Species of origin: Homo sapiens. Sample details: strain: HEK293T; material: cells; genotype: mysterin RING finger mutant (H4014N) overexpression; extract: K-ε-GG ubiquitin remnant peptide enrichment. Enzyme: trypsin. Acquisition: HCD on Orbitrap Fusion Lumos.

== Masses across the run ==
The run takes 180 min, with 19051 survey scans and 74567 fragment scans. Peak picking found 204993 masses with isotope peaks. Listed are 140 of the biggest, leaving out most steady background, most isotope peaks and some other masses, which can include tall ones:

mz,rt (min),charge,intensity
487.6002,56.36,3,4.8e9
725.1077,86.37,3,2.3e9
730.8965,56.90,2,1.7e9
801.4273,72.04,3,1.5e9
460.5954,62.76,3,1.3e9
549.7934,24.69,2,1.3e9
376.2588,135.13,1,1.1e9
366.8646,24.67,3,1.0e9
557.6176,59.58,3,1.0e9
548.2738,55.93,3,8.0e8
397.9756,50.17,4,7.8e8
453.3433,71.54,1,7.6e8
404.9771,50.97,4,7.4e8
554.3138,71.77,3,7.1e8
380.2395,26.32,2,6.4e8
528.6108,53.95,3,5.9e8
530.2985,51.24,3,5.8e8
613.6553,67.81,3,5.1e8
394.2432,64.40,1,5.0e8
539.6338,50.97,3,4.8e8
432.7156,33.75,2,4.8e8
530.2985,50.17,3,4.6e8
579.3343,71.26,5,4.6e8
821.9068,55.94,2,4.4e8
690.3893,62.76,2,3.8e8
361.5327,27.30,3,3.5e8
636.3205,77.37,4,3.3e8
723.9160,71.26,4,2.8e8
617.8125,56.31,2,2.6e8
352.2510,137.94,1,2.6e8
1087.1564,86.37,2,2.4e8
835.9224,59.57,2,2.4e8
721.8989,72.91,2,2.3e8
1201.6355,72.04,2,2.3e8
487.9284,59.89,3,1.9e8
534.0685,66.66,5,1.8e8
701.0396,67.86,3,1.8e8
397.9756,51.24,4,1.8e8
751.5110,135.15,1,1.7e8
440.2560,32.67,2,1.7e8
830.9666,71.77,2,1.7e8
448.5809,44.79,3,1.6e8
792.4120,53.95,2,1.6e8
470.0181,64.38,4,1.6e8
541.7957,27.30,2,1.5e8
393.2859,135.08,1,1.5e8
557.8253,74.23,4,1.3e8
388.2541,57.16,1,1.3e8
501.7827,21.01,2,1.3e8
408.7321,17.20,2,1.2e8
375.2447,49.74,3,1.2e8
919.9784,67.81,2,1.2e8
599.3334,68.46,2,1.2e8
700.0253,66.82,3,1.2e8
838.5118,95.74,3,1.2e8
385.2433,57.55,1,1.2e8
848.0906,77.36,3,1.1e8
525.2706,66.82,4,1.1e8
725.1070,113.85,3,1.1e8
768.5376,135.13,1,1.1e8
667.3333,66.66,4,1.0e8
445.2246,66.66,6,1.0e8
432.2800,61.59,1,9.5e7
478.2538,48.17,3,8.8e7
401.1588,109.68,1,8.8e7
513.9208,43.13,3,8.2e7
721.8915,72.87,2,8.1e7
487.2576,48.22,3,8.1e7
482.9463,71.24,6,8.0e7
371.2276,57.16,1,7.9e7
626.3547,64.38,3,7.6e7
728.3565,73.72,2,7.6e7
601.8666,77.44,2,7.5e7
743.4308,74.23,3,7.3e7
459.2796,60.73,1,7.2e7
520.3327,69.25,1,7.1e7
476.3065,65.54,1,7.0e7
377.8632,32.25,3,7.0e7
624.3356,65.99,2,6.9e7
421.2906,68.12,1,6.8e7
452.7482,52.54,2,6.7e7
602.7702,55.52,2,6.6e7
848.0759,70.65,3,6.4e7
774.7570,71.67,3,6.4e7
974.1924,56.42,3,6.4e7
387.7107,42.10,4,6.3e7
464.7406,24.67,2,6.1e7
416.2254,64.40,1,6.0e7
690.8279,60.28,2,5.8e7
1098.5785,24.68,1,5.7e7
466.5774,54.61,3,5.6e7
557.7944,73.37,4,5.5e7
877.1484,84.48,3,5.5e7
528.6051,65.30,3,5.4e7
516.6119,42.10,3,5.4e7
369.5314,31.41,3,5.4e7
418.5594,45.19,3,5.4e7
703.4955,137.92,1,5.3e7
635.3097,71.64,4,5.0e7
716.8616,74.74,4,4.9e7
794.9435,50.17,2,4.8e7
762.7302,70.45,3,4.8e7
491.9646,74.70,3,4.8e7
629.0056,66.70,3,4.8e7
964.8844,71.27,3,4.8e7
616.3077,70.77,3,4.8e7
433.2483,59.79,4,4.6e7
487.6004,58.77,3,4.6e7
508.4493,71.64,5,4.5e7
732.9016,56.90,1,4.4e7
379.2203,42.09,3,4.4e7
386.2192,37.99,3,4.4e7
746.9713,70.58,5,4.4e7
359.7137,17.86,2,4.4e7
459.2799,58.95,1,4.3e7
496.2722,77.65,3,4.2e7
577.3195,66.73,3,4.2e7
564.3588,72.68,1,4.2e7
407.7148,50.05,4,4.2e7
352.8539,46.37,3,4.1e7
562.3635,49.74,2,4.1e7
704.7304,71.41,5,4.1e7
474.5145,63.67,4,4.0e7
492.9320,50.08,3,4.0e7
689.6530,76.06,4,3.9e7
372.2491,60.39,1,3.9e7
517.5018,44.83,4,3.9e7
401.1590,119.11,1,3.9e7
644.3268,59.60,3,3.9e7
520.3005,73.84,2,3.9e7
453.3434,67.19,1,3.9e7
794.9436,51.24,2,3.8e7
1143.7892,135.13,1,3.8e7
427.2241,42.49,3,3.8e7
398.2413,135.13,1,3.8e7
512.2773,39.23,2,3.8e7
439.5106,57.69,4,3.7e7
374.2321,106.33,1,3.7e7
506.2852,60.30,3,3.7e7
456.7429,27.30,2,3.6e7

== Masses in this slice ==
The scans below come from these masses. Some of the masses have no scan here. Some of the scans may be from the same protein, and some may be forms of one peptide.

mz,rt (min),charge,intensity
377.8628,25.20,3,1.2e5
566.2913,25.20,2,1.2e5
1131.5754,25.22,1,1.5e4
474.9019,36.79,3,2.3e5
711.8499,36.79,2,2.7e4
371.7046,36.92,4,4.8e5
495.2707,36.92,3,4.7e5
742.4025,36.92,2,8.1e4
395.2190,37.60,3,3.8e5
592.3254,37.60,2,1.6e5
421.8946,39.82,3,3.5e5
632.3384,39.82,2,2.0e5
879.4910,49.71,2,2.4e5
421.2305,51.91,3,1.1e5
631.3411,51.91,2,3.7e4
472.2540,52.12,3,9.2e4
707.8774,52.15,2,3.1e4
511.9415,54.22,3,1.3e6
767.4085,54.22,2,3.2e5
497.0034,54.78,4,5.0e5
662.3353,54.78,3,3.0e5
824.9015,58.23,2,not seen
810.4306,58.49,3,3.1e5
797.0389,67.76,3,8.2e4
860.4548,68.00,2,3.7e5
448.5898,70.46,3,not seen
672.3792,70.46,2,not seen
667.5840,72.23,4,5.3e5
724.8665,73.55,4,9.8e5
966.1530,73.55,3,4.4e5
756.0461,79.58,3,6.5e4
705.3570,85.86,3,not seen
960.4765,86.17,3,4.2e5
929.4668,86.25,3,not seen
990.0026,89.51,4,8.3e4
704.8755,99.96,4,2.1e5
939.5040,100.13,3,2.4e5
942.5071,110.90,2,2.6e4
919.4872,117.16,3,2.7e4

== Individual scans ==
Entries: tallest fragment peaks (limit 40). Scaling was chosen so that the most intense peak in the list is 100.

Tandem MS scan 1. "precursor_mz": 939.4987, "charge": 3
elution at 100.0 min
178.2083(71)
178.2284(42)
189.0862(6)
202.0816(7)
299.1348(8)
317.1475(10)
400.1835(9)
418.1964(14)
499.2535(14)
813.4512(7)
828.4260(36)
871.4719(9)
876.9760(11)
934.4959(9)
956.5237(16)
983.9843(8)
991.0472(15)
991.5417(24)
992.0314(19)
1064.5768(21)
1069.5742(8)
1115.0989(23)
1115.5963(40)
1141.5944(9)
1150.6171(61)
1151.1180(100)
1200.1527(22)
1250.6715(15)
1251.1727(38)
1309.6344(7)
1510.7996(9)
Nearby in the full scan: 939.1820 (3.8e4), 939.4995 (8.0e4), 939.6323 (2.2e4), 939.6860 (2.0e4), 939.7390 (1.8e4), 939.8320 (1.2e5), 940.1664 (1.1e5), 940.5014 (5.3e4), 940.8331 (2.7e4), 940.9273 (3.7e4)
Candidate: TSQTVATFLDELAQK(gg)LKPLGEQER, probability 0.85
Protein: Thimet oligopeptidase (THOP1, P52888)
Peak identities:
| m/z | ion |
|---|---|
| 189.0862 | b2 |
| 299.1348 | b3-H2O |
| 317.1475 | b3 |
| 400.1835 | b4-H2O |
| 418.1964 | b4 |
| 499.2535 | b5-H2O |
| 828.4260 | y7 |
| 876.9760 | y14++ |
| 934.4959 | y15++ |
| 956.5237 | y8 |
| 991.0472 | y16++ |
| 991.5417 | y16++ iso1 |
| 1064.5768 | y17++ |
| 1115.0989 | y18++ |
| 1115.5963 | y18++ iso1 |
| 1141.5944 | y19-H2O++ |
| 1150.6171 | y19++ |
| 1151.1180 | y19++ iso1 |
| 1200.1527 | y20++ |
| 1250.6715 | y21++ |
| 1251.1727 | y21++ iso1 |

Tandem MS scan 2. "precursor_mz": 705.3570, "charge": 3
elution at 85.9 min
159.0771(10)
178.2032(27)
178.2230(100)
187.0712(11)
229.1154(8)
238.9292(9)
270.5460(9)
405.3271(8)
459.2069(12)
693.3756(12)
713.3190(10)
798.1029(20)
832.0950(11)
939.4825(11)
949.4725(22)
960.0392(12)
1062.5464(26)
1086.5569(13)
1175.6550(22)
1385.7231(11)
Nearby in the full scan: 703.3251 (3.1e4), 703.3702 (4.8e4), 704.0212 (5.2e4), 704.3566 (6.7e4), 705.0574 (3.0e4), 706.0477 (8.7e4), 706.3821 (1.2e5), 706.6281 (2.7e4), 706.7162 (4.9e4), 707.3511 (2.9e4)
Candidate: DAASGEVVGK(gg)FYLDLYPR, probability 0.60
Protein: Thimet oligopeptidase (THOP1, P52888), if the peptide is right
Peak identities:
| m/z | ion |
|---|---|
| 159.0771 | a2 |
| 187.0712 | b2 |
| 693.3756 | y10++ |
| 939.4825 | y7 |
| 1086.5569 | y8 |
| 1385.7231 | y10 |

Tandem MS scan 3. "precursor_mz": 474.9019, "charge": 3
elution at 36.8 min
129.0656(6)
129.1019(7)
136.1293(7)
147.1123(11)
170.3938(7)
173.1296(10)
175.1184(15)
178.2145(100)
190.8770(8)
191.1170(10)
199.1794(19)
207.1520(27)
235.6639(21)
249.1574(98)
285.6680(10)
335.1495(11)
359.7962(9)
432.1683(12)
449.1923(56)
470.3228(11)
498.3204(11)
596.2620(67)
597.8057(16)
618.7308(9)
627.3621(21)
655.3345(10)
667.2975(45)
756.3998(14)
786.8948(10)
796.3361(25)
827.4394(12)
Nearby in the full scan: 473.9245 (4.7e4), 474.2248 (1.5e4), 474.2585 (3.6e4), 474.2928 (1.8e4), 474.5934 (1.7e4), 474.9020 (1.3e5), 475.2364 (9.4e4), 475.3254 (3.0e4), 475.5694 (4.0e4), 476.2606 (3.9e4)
Candidate: RK(gg)VEEAFNC(cam)R, probability 0.99
Protein: Thimet oligopeptidase (THOP1, P52888)
Peak identities:
| m/z | ion |
|---|---|
| 175.1184 | y1 |
| 335.1495 | y2 |
| 432.1683 | y3-NH3 |
| 449.1923 | y3 |
| 470.3228 | a3 |
| 498.3204 | b3 |
| 596.2620 | y4 |
| 627.3621 | b4 |
| 667.2975 | y5 |
| 756.3998 | b5 |
| 796.3361 | y6 |
| 827.4394 | b6 |

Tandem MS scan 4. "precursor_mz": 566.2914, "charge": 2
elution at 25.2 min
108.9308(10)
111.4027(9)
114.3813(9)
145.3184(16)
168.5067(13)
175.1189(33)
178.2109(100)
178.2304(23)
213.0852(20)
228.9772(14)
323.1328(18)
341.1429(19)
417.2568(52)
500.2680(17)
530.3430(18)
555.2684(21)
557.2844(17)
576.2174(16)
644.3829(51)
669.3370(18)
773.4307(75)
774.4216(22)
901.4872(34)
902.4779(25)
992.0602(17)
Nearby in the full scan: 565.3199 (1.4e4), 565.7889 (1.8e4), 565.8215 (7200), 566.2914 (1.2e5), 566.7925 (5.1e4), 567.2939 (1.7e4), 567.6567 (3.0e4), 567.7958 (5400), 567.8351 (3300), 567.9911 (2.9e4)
Candidate: ETQENIK(gg)R, probability 0.99
Protein: Thimet oligopeptidase (THOP1, P52888)
Peak identities:
| m/z | ion |
|---|---|
| 175.1189 | y1 |
| 213.0852 | b2-H2O |
| 341.1429 | b3-H2O |
| 417.2568 | y2 |
| 530.3430 | y3 |
| 557.2844 | p-H2O++ |
| 644.3829 | y4 |
| 773.4307 | y5 |
| 901.4872 | y6 |

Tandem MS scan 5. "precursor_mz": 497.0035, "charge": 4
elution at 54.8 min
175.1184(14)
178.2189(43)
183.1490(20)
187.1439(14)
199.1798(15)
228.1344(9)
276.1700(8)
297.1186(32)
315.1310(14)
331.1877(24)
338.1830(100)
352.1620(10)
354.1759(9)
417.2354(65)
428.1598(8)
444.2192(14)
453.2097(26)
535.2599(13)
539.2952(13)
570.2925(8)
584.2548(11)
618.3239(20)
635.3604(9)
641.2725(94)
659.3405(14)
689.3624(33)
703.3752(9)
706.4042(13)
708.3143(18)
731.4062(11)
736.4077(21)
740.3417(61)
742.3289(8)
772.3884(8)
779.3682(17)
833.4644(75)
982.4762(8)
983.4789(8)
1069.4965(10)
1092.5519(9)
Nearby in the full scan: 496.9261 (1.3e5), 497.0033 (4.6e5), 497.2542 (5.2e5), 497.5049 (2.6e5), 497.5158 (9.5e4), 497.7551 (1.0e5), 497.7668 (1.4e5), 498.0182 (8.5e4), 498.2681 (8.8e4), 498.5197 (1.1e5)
Candidate: FKQEGVLNSK(gg)VGMDYR, probability 0.99
Protein: Thimet oligopeptidase (THOP1, P52888)
Peak identities:
| m/z | ion |
|---|---|
| 175.1184 | y1 |
| 228.1344 | int. LN |
| 276.1700 | b2 |
| 297.1186 | int. QEG-H2O |
| 315.1310 | int. QEG |
| 338.1830 | y2 |
| 444.2192 | int. NSK(gg) |
| 453.2097 | y3 |
| 535.2599 | y8++ |
| 584.2548 | y4 |
| 641.2725 | y5 |
| 689.3624 | b6 |
| 740.3417 | y6 |
| 982.4762 | y7 |
| 983.4789 | y7 iso1 |

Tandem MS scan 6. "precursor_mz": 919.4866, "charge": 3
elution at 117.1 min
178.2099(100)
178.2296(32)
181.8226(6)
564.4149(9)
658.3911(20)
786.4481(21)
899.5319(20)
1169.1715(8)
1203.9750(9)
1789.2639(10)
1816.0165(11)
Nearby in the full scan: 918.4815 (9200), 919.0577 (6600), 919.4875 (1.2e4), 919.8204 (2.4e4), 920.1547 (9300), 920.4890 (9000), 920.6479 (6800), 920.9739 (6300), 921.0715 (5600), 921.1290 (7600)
Candidate: VTDPYNDLVK(gg)EELNIIQGALELR, probability 0.60
Protein: Metal transporter CNNM2 (CNNM2, Q9H8M5), if the peptide is right
Peak identities:
| m/z | ion |
|---|---|
| 658.3911 | y6 |
| 786.4481 | y7 |
| 899.5319 | y8 |

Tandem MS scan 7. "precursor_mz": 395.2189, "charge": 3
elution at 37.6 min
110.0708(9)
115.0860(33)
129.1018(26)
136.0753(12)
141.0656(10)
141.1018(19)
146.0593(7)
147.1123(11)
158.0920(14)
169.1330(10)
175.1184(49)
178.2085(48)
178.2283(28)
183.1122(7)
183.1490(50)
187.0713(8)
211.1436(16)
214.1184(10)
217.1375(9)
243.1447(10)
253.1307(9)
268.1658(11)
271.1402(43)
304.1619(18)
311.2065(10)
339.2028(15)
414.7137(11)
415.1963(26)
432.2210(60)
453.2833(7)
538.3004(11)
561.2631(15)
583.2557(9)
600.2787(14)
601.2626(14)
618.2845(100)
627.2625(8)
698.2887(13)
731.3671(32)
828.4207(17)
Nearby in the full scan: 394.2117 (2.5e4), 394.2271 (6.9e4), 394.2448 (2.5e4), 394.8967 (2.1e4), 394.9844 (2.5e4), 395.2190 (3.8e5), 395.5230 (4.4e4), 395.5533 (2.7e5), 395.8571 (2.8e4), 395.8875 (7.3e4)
Candidate: LK(gg)PLGEQER, probability 0.99
Protein: Thimet oligopeptidase (THOP1, P52888)
Peak identities:
| m/z | ion |
|---|---|
| 158.0920 | y1-NH3 |
| 175.1184 | y1 |
| 183.1490 | int. PL-CO |
| 187.0713 | int. GE |
| 211.1436 | int. PL |
| 268.1658 | int. PLG |
| 304.1619 | y2 |
| 339.2028 | b2-NH3 |
| 414.7137 | y7++ |
| 415.1963 | y3-NH3 |
| 432.2210 | y3 |
| 453.2833 | b3 |
| 561.2631 | y4 |
| 600.2787 | y5-H2O |
| 601.2626 | y5-NH3 |
| 618.2845 | y5 |
| 731.3671 | y6 |
| 828.4207 | y7 |

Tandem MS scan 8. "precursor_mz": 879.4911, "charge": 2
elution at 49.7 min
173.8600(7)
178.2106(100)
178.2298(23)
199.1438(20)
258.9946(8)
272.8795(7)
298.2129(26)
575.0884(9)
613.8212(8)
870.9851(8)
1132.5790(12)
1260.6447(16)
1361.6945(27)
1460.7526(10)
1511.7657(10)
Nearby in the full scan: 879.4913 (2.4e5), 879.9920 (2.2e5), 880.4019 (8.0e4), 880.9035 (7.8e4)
Candidate: VVVVTGANTGIGK(gg)ETAK, probability 0.85
Protein: Retinol dehydrogenase 11 (RDH11, Q8TC12)
Peak identities:
| m/z | ion |
|---|---|
| 199.1438 | b2 |
| 298.2129 | b3 |
| 870.9851 | p-NH3++ |
| 1132.5790 | y10 |
| 1260.6447 | y12 |
| 1361.6945 | y13 |
| 1460.7526 | y14 |

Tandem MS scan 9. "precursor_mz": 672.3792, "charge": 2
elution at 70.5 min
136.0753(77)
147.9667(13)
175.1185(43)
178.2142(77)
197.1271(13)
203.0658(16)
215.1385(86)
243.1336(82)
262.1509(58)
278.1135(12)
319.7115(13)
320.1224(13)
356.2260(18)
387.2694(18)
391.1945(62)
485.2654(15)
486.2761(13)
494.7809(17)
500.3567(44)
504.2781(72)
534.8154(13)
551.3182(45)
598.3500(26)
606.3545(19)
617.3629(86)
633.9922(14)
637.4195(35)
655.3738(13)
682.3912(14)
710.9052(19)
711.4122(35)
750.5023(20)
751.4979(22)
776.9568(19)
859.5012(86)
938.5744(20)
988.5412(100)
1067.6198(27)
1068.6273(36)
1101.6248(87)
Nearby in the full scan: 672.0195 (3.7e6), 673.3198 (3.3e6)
Candidate: ELLEK(gg)LIESR, probability 0.99
Protein: Thimet oligopeptidase (THOP1, P52888)
Peak identities:
| m/z | ion |
|---|---|
| 175.1185 | y1 |
| 215.1385 | a2 |
| 243.1336 | b2 |
| 262.1509 | y2 |
| 391.1945 | y3 |
| 485.2654 | b4 |
| 494.7809 | y7++ |
| 504.2781 | y4 |
| 551.3182 | y8++ |
| 617.3629 | y5 |
| 859.5012 | y6 |
| 988.5412 | y7 |
| 1101.6248 | y8 |

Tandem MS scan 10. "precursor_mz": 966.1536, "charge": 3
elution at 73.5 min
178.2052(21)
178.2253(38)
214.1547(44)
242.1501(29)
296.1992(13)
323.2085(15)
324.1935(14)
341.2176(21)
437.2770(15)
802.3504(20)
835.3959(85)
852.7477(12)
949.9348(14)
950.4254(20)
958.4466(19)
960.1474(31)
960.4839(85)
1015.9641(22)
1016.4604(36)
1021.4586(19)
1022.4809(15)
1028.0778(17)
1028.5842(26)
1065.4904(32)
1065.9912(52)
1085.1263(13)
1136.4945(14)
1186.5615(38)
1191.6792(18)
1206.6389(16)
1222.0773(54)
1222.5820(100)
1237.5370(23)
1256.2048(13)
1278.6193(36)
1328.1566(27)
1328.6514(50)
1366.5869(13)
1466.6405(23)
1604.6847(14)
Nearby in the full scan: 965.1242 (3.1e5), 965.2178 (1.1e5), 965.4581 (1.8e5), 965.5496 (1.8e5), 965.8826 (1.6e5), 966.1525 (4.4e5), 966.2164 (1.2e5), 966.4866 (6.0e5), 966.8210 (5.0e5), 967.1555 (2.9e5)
Candidate: QIVLAK(gg)VDQALHTQTDADPAEEYAR, probability 0.99
Protein: Thimet oligopeptidase (THOP1, P52888)
Peak identities:
| m/z | ion |
|---|---|
| 214.1547 | a2 |
| 242.1501 | b2 |
| 323.2085 | b3-H2O |
| 324.1935 | b3-NH3 |
| 341.2176 | b3 |
| 437.2770 | b4-NH3 |
| 802.3504 | y14++ |
| 835.3959 | y7 |
| 852.7477 | y22+++ |
| 949.9348 | y17-NH3++ |
| 950.4254 | y8 |
| 958.4466 | y17++ |
| 960.1474 | p-H2O+++ |
| 960.4839 | p-NH3+++ |
| 1015.9641 | y18++ |
| 1016.4604 | y18++ iso1 |
| 1021.4586 | y9 |
| 1065.4904 | y19++ |
| 1065.9912 | y19++ iso1 |
| 1136.4945 | y10 |
| 1186.5615 | y20++ |
| 1222.0773 | y21++ |
| 1222.5820 | y21++ iso1 |
| 1237.5370 | y11 |
| 1278.6193 | y22++ |
| 1328.1566 | y23++ |
| 1328.6514 | y23++ iso1 |
| 1466.6405 | y13 |

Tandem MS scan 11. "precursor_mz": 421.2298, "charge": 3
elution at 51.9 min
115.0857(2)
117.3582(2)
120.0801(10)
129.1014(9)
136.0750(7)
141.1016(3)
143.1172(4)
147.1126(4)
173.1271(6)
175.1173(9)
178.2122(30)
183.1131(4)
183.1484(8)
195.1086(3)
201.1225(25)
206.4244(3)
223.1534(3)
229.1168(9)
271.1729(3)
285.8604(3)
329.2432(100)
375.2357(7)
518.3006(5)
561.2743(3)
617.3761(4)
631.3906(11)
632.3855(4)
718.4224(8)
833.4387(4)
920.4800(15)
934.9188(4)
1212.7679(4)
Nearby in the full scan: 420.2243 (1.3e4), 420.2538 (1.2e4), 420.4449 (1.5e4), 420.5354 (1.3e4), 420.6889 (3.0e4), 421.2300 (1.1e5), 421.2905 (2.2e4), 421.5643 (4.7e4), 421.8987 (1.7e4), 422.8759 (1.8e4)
Candidate: LDLSDTK(gg)SIR, probability 0.99
Protein: Retinol dehydrogenase 11 (RDH11, Q8TC12) (or a close relative)
Peak identities:
| m/z | ion |
|---|---|
| 175.1173 | y1 |
| 201.1225 | a2 |
| 229.1168 | b2 |
| 271.1729 | y2-NH3 |
| 375.2357 | y3 |
| 617.3761 | y4 |
| 718.4224 | y5 |
| 833.4387 | y6 |
| 920.4800 | y7 |

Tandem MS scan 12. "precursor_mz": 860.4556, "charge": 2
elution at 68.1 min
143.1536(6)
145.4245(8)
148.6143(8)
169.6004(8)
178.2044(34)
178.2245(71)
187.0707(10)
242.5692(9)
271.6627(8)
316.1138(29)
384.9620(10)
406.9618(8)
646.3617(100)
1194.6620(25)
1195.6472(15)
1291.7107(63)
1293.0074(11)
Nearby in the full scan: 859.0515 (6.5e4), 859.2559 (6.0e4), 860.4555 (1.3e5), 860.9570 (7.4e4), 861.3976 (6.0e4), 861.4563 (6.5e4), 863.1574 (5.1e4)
Candidate: (ac)-SGELPPNINIK(gg)EPR, probability 0.90
Protein: Sideroflexin-1 (SFXN1, Q9H9B4)
Peak identities:
| m/z | ion |
|---|---|
| 187.0707 | b2 |
| 316.1138 | b3 |
| 646.3617 | y10++ |
| 1194.6620 | y9 |
| 1291.7107 | y10 |

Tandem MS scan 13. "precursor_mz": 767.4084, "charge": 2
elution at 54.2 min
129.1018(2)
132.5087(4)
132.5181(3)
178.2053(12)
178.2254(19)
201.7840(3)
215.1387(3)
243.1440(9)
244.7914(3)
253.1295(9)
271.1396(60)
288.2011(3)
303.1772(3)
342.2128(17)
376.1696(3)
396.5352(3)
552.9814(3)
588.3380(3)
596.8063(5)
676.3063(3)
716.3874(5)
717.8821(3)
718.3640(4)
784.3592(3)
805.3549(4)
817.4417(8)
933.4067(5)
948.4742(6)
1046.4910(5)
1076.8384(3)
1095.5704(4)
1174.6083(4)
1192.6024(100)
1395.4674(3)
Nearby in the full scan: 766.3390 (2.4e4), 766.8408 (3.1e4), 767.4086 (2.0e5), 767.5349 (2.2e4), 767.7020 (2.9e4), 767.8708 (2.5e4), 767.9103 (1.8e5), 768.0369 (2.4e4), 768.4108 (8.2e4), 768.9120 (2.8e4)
Candidate: VK(gg)PFMTGAAEQIK, probability 0.99
Protein: Translationally-controlled tumor protein (TPT1, P13693) (or a close relative)
Peak identities:
| m/z | ion |
|---|---|
| 129.1018 | y1-H2O |
| 342.2128 | b2 |
| 376.1696 | int. PFM |
| 588.3380 | y5 |
| 596.8063 | y11++ |
| 716.3874 | y7 |
| 717.8821 | y12++ |
| 817.4417 | y8 |
| 948.4742 | y9 |
| 1095.5704 | y10 |
| 1174.6083 | y11-H2O |
| 1192.6024 | y11 |

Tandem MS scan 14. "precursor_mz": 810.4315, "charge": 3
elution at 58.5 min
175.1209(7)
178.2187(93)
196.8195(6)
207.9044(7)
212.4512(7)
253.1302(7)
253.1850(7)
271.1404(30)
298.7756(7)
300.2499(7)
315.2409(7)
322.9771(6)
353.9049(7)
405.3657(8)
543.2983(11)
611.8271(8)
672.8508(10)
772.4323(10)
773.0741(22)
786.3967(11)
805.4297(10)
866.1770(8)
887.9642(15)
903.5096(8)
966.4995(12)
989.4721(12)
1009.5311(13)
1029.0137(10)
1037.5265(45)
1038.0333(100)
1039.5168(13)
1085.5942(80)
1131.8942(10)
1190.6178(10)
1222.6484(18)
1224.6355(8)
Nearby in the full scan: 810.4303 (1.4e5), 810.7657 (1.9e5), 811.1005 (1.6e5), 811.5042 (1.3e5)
Candidate: LK(gg)GSGVTTYSVHPGTVQSELVR, probability 0.60
Protein: Retinol dehydrogenase 11 (RDH11, Q8TC12), if the peptide is right
Peak identities:
| m/z | ion |
|---|---|
| 175.1209 | y1 |
| 543.2983 | y10++ |
| 611.8271 | y11++ |
| 672.8508 | b12++ |
| 786.3967 | y14++ |
| 1029.0137 | y20-NH3++ |
| 1037.5265 | y20++ |
| 1038.0333 | y20++ iso1 |
| 1085.5942 | y10 |
| 1190.6178 | b11-NH3 |
| 1222.6484 | y11 |

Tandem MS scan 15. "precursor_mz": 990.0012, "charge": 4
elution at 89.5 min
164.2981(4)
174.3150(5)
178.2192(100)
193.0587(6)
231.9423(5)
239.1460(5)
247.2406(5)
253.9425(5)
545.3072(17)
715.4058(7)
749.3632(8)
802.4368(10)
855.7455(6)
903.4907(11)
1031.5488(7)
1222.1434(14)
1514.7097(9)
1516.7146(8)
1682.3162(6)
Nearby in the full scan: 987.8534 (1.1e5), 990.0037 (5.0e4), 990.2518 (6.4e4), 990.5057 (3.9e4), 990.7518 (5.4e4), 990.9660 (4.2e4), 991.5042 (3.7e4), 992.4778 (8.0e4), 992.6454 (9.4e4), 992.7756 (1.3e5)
Candidate: LK(gg)LGC(cam)SPAN(deam)GNSTVPSLPDNNALFVTAAQTSGLPSSVR at M+1, probability 0.20; LK(gg)LGC(cam)SPANGNSTVPSLPDNN(deam)ALFVTAAQTSGLPSSVR at M+1, probability 0.15; LK(gg)LGC(cam)SPANGNSTVPSLPDN(deam)NALFVTAAQTSGLPSSVR at M+1, probability 0.15
Protein: Diphosphoinositol polyphosphate phosphohydrolase 2 (NUDT4, Q9NZJ9) (or a close relative), if the peptide is right
Peak identities (top candidate):
| m/z | ion |
|---|---|
| 545.3072 | y5 |
| 715.4058 | y7 |
| 749.3632 | b14-NH3++ |
| 802.4368 | y8 |
| 903.4907 | y9 |
| 1031.5488 | y10 |
| 1514.7097 | b14 |

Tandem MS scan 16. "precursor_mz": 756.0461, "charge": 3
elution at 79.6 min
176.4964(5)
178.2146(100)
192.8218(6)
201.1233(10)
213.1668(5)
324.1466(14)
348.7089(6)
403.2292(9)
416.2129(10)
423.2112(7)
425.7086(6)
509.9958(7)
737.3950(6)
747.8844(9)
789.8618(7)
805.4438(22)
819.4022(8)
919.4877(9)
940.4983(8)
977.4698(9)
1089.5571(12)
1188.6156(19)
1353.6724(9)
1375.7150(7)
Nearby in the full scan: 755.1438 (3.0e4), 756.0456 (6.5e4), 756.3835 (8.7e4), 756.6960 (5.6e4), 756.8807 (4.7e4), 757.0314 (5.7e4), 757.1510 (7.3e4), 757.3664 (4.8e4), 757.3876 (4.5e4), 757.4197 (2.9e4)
Candidate: EVDVEK(gg)VSAFENPYVDAIK, probability 0.60
Protein: Guanine nucleotide-binding protein G(q) subunit alpha (GNAQ, P50148), if the peptide is right
Peak identities:
| m/z | ion |
|---|---|
| 201.1233 | a2 |
| 403.2292 | y7++ |
| 805.4438 | y7 |
| 919.4877 | y8 |
| 1353.6724 | y12 |

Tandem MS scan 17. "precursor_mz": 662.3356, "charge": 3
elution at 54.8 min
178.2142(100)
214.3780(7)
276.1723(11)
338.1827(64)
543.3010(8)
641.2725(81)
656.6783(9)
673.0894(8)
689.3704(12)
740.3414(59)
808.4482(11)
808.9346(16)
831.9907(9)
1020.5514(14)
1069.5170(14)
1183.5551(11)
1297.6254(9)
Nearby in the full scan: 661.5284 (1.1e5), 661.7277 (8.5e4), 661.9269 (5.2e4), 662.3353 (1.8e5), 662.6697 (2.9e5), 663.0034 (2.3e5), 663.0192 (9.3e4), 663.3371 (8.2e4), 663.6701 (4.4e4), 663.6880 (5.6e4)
The same neutral mass as scan 5, at another charge and at about the same time. The peaks in common include scan 5's b2, b6, y2, y5 and y6.
Candidate: FKQEGVLNSK(gg)VGMDYR, probability 0.90
Protein: Thimet oligopeptidase (THOP1, P52888)
Peak identities:
| m/z | ion |
|---|---|
| 276.1723 | b2 |
| 338.1827 | y2 |
| 641.2725 | y5 |
| 689.3704 | b6 |
| 740.3414 | y6 |
| 1069.5170 | y8 |
| 1183.5551 | y9 |

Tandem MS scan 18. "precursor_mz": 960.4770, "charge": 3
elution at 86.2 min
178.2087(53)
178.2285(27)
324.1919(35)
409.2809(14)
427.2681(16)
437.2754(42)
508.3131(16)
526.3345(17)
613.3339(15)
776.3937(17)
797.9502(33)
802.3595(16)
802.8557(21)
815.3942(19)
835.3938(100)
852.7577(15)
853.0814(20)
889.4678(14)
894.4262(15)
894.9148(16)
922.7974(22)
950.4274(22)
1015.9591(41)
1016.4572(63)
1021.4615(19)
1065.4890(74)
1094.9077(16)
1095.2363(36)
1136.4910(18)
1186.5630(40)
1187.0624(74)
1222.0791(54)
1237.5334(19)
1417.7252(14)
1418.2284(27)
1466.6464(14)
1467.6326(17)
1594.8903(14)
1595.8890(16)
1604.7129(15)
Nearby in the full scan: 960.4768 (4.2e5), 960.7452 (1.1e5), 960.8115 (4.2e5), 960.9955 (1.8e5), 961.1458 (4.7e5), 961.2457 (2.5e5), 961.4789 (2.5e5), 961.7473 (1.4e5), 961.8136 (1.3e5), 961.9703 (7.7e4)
Compared with scan 10, this peptide measures about 17.03 Da lighter. Shared peaks include scan 10's y10, y11, y13, y14++, y18++, y19++, y20++ and y21++. Shifted by that mass: scan 10's b3 to 324.1919.
Candidate: (pyro)-QIVLAK(gg)VDQALHTQTDADPAEEYAR, probability 0.99
Protein: Thimet oligopeptidase (THOP1, P52888)
Peak identities:
| m/z | ion |
|---|---|
| 324.1919 | b3 |
| 409.2809 | a4 |
| 427.2681 | int. LAK(gg) |
| 437.2754 | b4 |
| 508.3131 | b5 |
| 526.3345 | int. VLAK(gg) |
| 802.3595 | y14++ |
| 802.8557 | y14++ iso1 |
| 835.3938 | y7 |
| 894.4262 | y16++ |
| 950.4274 | y8 |
| 1015.9591 | y18++ |
| 1016.4572 | y18++ iso1 |
| 1021.4615 | y9 |
| 1065.4890 | y19++ |
| 1136.4910 | y10 |
| 1186.5630 | y20++ |
| 1187.0624 | y20++ iso1 |
| 1222.0791 | y21++ |
| 1237.5334 | y11 |
| 1466.6464 | y13 |

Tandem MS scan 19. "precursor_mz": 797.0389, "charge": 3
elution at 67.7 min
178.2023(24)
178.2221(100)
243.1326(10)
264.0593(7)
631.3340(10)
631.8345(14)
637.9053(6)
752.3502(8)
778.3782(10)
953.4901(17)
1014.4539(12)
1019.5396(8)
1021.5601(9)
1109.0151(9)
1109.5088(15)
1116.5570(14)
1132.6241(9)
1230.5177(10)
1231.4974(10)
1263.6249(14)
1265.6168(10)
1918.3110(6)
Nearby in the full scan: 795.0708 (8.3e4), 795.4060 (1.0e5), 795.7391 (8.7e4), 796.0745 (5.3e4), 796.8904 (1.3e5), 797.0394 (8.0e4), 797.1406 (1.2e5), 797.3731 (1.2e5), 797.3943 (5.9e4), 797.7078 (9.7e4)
Candidate: TASTEADK(gg)KLSEFDVEMSMR, probability 0.30; TASTEADKK(gg)LSEFDVEMSMR, probability 0.30
Protein: Thimet oligopeptidase (THOP1, P52888), if the peptide is right
Peak identities (top candidate):
| m/z | ion |
|---|---|
| 752.3502 | y6 |
| 1014.4539 | y8 |
| 1109.0151 | y18++ |
| 1109.5088 | y18++ iso1 |
| 1230.5177 | y10 |

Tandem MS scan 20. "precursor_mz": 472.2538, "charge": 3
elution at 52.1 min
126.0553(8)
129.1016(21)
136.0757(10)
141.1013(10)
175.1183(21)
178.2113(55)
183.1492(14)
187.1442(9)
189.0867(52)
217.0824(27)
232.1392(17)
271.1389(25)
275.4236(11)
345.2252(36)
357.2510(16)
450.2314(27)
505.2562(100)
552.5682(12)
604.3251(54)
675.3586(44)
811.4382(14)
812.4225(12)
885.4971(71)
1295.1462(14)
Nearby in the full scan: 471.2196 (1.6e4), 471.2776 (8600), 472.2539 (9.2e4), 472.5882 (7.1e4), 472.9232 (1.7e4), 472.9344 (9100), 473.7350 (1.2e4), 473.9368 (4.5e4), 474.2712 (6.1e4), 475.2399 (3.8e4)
Candidate: SEAK(gg)PLAVC(cam)LGR, probability 0.99
Protein: Threonylcarbamoyl-AMP synthase (YRDC, Q86U90)
Peak identities:
| m/z | ion |
|---|---|
| 175.1183 | y1 |
| 189.0867 | a2 |
| 217.0824 | b2 |
| 232.1392 | y2 |
| 345.2252 | y3 |
| 505.2562 | y4 |
| 604.3251 | y5 |
| 675.3586 | y6 |
| 811.4382 | b7 |
| 885.4971 | y8 |

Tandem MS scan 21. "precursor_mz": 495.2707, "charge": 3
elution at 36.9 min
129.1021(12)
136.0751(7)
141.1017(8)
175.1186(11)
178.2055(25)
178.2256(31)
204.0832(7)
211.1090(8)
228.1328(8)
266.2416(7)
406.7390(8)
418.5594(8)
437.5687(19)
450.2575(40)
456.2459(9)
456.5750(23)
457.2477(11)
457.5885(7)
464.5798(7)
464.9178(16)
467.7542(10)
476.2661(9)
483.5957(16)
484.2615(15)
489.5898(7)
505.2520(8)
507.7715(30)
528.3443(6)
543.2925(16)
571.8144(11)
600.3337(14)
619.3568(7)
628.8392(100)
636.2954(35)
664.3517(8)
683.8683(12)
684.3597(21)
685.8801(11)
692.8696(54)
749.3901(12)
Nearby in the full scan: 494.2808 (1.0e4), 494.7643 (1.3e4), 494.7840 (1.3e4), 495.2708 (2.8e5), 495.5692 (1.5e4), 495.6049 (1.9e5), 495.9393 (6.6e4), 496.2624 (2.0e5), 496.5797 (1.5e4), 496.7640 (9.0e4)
Candidate: VQK(gg)DSLRPEAAR, probability 0.99
Protein: Thimet oligopeptidase (THOP1, P52888)
Peak identities:
| m/z | ion |
|---|---|
| 175.1186 | y1 |
| 211.1090 | b2-NH3 |
| 228.1328 | b2 |
| 406.7390 | y7++ |
| 450.2575 | y8++ |
| 489.5898 | p-NH3+++ |
| 507.7715 | y9++ |
| 543.2925 | y5 |
| 628.8392 | y10++ |
| 683.8683 | y11-H2O++ |
| 684.3597 | y11-NH3++ |
| 692.8696 | y11++ |

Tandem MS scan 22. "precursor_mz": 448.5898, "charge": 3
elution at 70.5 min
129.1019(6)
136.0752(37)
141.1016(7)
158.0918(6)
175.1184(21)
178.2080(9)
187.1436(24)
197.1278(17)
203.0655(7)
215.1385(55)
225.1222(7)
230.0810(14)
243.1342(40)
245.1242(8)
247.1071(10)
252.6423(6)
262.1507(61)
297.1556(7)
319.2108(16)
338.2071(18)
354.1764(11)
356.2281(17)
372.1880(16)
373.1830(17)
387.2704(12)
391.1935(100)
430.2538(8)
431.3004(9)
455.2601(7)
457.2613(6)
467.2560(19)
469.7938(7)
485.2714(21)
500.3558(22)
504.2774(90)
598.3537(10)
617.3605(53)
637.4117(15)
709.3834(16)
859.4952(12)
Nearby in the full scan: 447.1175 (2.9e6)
The same neutral mass as scan 9, at another charge and at about the same time. The peaks in common include scan 9's b2, y1, y2, y3, y4, y5 and y6.
Candidate: ELLEK(gg)LIESR, probability 0.99
Protein: Thimet oligopeptidase (THOP1, P52888)
Peak identities:
| m/z | ion |
|---|---|
| 158.0918 | y1-NH3 |
| 175.1184 | y1 |
| 215.1385 | a2 |
| 225.1222 | b2-H2O |
| 243.1342 | b2 |
| 245.1242 | y2-NH3 |
| 252.6423 | y4++ |
| 262.1507 | y2 |
| 338.2071 | b3-H2O |
| 354.1764 | int. EK(gg)-H2O |
| 356.2281 | int. K(gg)L |
| 372.1880 | int. EK(gg) |
| 373.1830 | y3-H2O |
| 391.1935 | y3 |
| 430.2538 | y6++ |
| 485.2714 | int. LEK(gg) |
| 504.2774 | y4 |
| 598.3537 | int. LLEK(gg) |
| 617.3605 | y5 |
| 709.3834 | b5-H2O |
| 859.4952 | y6 |

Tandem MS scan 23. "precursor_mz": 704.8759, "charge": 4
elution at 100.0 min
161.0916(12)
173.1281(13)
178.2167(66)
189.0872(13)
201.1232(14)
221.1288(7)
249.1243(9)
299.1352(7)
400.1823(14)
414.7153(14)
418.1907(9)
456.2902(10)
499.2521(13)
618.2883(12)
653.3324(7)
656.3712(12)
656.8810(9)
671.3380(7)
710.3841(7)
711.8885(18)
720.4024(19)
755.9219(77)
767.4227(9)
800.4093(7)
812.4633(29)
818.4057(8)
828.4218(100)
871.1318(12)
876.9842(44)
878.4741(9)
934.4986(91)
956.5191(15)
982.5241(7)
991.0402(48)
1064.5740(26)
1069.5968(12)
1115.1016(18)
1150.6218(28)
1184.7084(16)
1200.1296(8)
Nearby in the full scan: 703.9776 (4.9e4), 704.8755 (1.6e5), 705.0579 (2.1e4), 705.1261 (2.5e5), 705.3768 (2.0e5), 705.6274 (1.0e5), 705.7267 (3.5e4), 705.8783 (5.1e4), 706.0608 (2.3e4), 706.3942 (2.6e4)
Same neutral mass as scan 1, in a different charge state and at about the same time. The peaks in common include scan 1's y7, y8, y14++, y15++, y16++, y17++, y18++ and y19++.
Candidate: TSQTVATFLDELAQK(gg)LKPLGEQER, probability 0.98
Protein: Thimet oligopeptidase (THOP1, P52888)
Peak identities:
| m/z | ion |
|---|---|
| 161.0916 | a2 |
| 173.1281 | int. TV-CO |
| 189.0872 | b2 |
| 201.1232 | int. TV |
| 221.1288 | int. TF-CO |
| 249.1243 | int. TF |
| 299.1352 | b3-H2O |
| 400.1823 | b4-H2O |
| 414.7153 | y7++ |
| 418.1907 | b4 |
| 499.2521 | b5-H2O |
| 618.2883 | y5 |
| 656.3712 | y10++ |
| 671.3380 | b7-H2O |
| 711.8885 | y11-NH3++ |
| 720.4024 | y11++ |
| 755.9219 | y12++ |
| 767.4227 | y19+++ |
| 812.4633 | y13++ |
| 818.4057 | b8-H2O |
| 828.4218 | y7 |
| 876.9842 | y14++ |
| 934.4986 | y15++ |
| 956.5191 | y8 |
| 982.5241 | y16-NH3++ |
| 991.0402 | y16++ |
| 1064.5740 | y17++ |
| 1069.5968 | y9 |
| 1115.1016 | y18++ |
| 1150.6218 | y19++ |

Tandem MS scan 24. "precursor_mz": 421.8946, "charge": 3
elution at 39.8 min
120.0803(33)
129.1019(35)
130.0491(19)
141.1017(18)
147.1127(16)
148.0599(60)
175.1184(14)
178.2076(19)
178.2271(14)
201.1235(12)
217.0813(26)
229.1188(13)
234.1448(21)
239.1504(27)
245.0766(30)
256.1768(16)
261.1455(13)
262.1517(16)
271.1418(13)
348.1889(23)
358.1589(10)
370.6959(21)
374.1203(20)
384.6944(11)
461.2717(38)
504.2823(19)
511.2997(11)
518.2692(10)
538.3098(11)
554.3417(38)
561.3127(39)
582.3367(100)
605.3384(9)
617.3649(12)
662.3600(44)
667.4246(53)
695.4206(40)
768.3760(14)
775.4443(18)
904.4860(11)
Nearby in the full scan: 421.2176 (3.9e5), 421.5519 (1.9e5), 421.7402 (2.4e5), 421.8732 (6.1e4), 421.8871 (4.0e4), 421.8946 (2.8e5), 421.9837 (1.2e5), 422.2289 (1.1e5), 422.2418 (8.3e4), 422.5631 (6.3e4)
Candidate: FK(gg)QEGVLNSK, probability 0.99
Protein: Thimet oligopeptidase (THOP1, P52888)
Peak identities:
| m/z | ion |
|---|---|
| 120.0803 | immonium F |
| 129.1019 | y1-H2O |
| 147.1127 | y1 |
| 234.1448 | y2 |
| 348.1889 | y3 |
| 461.2717 | y4 |
| 518.2692 | b3 |
| 617.3649 | y6 |

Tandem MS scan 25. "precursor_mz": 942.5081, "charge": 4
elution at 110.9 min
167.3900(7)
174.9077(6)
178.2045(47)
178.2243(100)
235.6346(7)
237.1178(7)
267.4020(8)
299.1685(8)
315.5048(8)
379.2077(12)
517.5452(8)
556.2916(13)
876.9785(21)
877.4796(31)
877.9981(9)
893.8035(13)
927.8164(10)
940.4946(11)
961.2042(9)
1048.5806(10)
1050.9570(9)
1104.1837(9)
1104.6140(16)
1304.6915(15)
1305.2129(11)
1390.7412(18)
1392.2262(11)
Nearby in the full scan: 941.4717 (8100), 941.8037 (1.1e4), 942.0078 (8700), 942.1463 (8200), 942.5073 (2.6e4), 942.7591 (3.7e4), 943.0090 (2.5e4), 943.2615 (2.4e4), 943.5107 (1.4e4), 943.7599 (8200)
Candidate: LGQWAIGYVTADGNILQTIPHNKPLFQALIDGFR, probability 0.60
Protein: E3 ubiquitin-protein ligase CBL (CBL, P22681), if the peptide is right
Peak identities:
| m/z | ion |
|---|---|
| 299.1685 | b3 |
| 379.2077 | y3 |
| 556.2916 | b5 |
| 876.9785 | y15++ |
| 877.4796 | y15++ iso1 |
| 1104.6140 | y19++ |

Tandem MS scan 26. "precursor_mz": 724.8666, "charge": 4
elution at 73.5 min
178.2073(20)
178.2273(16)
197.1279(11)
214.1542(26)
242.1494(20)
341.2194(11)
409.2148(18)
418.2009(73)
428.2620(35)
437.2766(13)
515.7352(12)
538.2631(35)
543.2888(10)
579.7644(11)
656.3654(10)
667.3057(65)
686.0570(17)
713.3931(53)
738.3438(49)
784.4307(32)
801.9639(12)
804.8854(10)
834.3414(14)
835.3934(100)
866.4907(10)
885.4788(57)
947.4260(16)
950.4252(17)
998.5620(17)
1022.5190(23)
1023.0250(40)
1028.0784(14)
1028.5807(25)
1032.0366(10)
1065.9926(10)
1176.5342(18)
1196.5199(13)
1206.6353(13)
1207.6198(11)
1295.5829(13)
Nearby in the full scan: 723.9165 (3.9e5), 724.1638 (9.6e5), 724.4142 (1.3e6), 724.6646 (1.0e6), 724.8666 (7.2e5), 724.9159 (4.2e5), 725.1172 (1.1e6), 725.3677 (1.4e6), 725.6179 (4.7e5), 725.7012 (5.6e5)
Same neutral mass as scan 10, in a different charge state and at about the same time. Shared peaks include that scan's b2, b3, y7 and y8.
Candidate: QIVLAK(gg)VDQALHTQTDADPAEEYAR, probability 0.90
Protein: Thimet oligopeptidase (THOP1, P52888)
Peak identities:
| m/z | ion |
|---|---|
| 214.1542 | a2 |
| 242.1494 | b2 |
| 341.2194 | b3 |
| 418.2009 | y7++ |
| 437.2766 | b4-NH3 |
| 538.2631 | y4 |
| 667.3057 | y5 |
| 738.3438 | y6 |
| 835.3934 | y7 |
| 950.4252 | y8 |
| 1022.5190 | b18-H2O++ |
| 1023.0250 | b18-NH3++ |

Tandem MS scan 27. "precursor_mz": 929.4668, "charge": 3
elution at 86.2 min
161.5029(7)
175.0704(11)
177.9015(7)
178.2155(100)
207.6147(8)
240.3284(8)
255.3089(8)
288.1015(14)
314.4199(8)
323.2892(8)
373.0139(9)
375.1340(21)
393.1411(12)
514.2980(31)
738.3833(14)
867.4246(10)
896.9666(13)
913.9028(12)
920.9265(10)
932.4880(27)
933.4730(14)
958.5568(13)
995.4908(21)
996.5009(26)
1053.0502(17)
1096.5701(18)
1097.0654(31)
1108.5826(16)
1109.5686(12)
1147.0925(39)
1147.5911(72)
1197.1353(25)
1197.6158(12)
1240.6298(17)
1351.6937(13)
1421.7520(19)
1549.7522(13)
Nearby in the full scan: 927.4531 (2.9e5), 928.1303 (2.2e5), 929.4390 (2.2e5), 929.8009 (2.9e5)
Candidate: SSMSVTSLEAELQAK(gg)IQESHPELR at M+2, probability 0.98
Protein: Sideroflexin-1 (SFXN1, Q9H9B4)
Peak identities:
| m/z | ion |
|---|---|
| 175.0704 | b2 |
| 288.1015 | b3-H2O |
| 375.1340 | b4-H2O |
| 393.1411 | b4 |
| 514.2980 | y4 |
| 738.3833 | y6 |
| 867.4246 | y7 |
| 995.4908 | y8 |
| 996.5009 | y16++ |
| 1053.0502 | y17++ |
| 1096.5701 | y18++ |
| 1097.0654 | y18++ iso1 |
| 1108.5826 | y9 |
| 1147.0925 | y19++ |
| 1147.5911 | y19++ iso1 |
| 1421.7520 | y11 |

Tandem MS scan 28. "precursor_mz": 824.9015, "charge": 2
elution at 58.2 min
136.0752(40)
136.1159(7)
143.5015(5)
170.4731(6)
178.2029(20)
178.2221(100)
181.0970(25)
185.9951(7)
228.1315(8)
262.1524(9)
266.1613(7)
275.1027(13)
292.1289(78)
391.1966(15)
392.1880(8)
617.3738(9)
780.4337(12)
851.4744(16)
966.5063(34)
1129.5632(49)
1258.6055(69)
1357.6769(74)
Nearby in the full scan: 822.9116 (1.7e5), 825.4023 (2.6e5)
Candidate: YQVEYDAYK(gg)LSR, probability 0.99
Protein: Transmembrane protein 11, mitochondrial (TMEM11, P17152)
Peak identities:
| m/z | ion |
|---|---|
| 136.0752 | immonium Y |
| 262.1524 | y2 |
| 275.1027 | b2-NH3 |
| 292.1289 | b2 |
| 391.1966 | b3 |
| 617.3738 | y4 |
| 780.4337 | y5 |
| 851.4744 | y6 |
| 966.5063 | y7 |
| 1129.5632 | y8 |
| 1258.6055 | y9 |
| 1357.6769 | y10 |

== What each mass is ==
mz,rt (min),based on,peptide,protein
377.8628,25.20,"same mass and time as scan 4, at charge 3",ETQENIK(gg)R,THOP1
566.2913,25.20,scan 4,ETQENIK(gg)R,THOP1
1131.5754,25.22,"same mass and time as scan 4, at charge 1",ETQENIK(gg)R,THOP1
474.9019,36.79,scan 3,RK(gg)VEEAFNC(cam)R,THOP1
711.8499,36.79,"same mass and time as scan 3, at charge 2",RK(gg)VEEAFNC(cam)R,THOP1
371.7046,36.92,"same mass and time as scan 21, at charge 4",VQK(gg)DSLRPEAAR,THOP1
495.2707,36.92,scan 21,VQK(gg)DSLRPEAAR,THOP1
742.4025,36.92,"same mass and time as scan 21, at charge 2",VQK(gg)DSLRPEAAR,THOP1
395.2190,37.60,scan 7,LK(gg)PLGEQER,THOP1
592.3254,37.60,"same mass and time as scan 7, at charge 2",LK(gg)PLGEQER,THOP1
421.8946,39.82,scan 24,FK(gg)QEGVLNSK,THOP1
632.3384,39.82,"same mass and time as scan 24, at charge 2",FK(gg)QEGVLNSK,THOP1
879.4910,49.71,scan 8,VVVVTGANTGIGK(gg)ETAK,RDH11
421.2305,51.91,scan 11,LDLSDTK(gg)SIR,RDH11 (or a close relative)
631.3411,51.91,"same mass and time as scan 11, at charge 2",LDLSDTK(gg)SIR,RDH11 (or a close relative)
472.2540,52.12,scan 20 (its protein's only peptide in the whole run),SEAK(gg)PLAVC(cam)LGR,YRDC (rests on one peptide)
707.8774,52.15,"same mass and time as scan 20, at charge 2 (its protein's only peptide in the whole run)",SEAK(gg)PLAVC(cam)LGR,YRDC (rests on one peptide)
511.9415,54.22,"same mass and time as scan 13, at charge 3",VK(gg)PFMTGAAEQIK,TPT1 (or a close relative)
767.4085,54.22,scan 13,VK(gg)PFMTGAAEQIK,TPT1 (or a close relative)
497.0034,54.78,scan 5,FKQEGVLNSK(gg)VGMDYR,THOP1
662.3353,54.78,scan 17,FKQEGVLNSK(gg)VGMDYR,THOP1
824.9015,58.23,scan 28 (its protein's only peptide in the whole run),YQVEYDAYK(gg)LSR,TMEM11 (rests on one peptide)
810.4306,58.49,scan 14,LK(gg)GSGVTTYSVHPGTVQSELVR (uncertain),"RDH11, if the peptide is right"
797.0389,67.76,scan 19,TASTEADK(gg)KLSEFDVEMSMR (only a guess),"THOP1, if the peptide is right"
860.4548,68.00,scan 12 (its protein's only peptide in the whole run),(ac)-SGELPPNINIK(gg)EPR,SFXN1 (rests on one peptide)
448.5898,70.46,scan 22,ELLEK(gg)LIESR,THOP1
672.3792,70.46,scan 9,ELLEK(gg)LIESR,THOP1
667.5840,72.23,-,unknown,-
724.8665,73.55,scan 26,QIVLAK(gg)VDQALHTQTDADPAEEYAR,THOP1
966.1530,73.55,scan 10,QIVLAK(gg)VDQALHTQTDADPAEEYAR,THOP1
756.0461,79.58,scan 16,EVDVEK(gg)VSAFENPYVDAIK (uncertain),"GNAQ, if the peptide is right"
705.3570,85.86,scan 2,DAASGEVVGK(gg)FYLDLYPR (uncertain),"THOP1, if the peptide is right"
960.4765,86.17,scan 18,(pyro)-QIVLAK(gg)VDQALHTQTDADPAEEYAR,THOP1
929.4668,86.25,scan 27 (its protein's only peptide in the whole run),SSMSVTSLEAELQAK(gg)IQESHPELR at M+2,SFXN1 (rests on one peptide)
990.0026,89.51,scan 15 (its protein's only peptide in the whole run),LK(gg)LGC(cam)SPAN(deam)GNSTVPSLPDNNALFVTAAQTSGLPSSVR at M+1 (only a guess),"NUDT4 (or a close relative), if the peptide is right (rests on one peptide)"
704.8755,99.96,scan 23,TSQTVATFLDELAQK(gg)LKPLGEQER,THOP1
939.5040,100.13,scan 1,TSQTVATFLDELAQK(gg)LKPLGEQER,THOP1
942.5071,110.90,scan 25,LGQWAIGYVTADGNILQTIPHNKPLFQALIDGFR (uncertain),"CBL, if the peptide is right"
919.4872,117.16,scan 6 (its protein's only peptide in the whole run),VTDPYNDLVK(gg)EELNIIQGALELR (uncertain),"CNNM2, if the peptide is right (rests on one peptide)"

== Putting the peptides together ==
- Scans 1, 3, 4, 5, 7, 9, 10, 17, 18, 21, 22, 23, 24 and 26: 9 peptides of Thimet oligopeptidase (THOP1, P52888). These scans cover residues 129-140, 159-166, 238-247, 287-310, 534-543, 554-578 and 627-642 of its 689 residues. Scans 2 and 19 may belong here too.
- Scans 8 and 11: 2 peptides of Retinol dehydrogenase 11 (RDH11, Q8TC12). These scans cover residues 43-59 and 99-108 of its 318 residues. 1 of the peptides could also come from a close relative. Scan 14 may belong here too.
- Scans 12 and 27: 2 peptides of Sideroflexin-1 (SFXN1, Q9H9B4). These scans cover residues 2-15 and 291-314 of its 322 residues.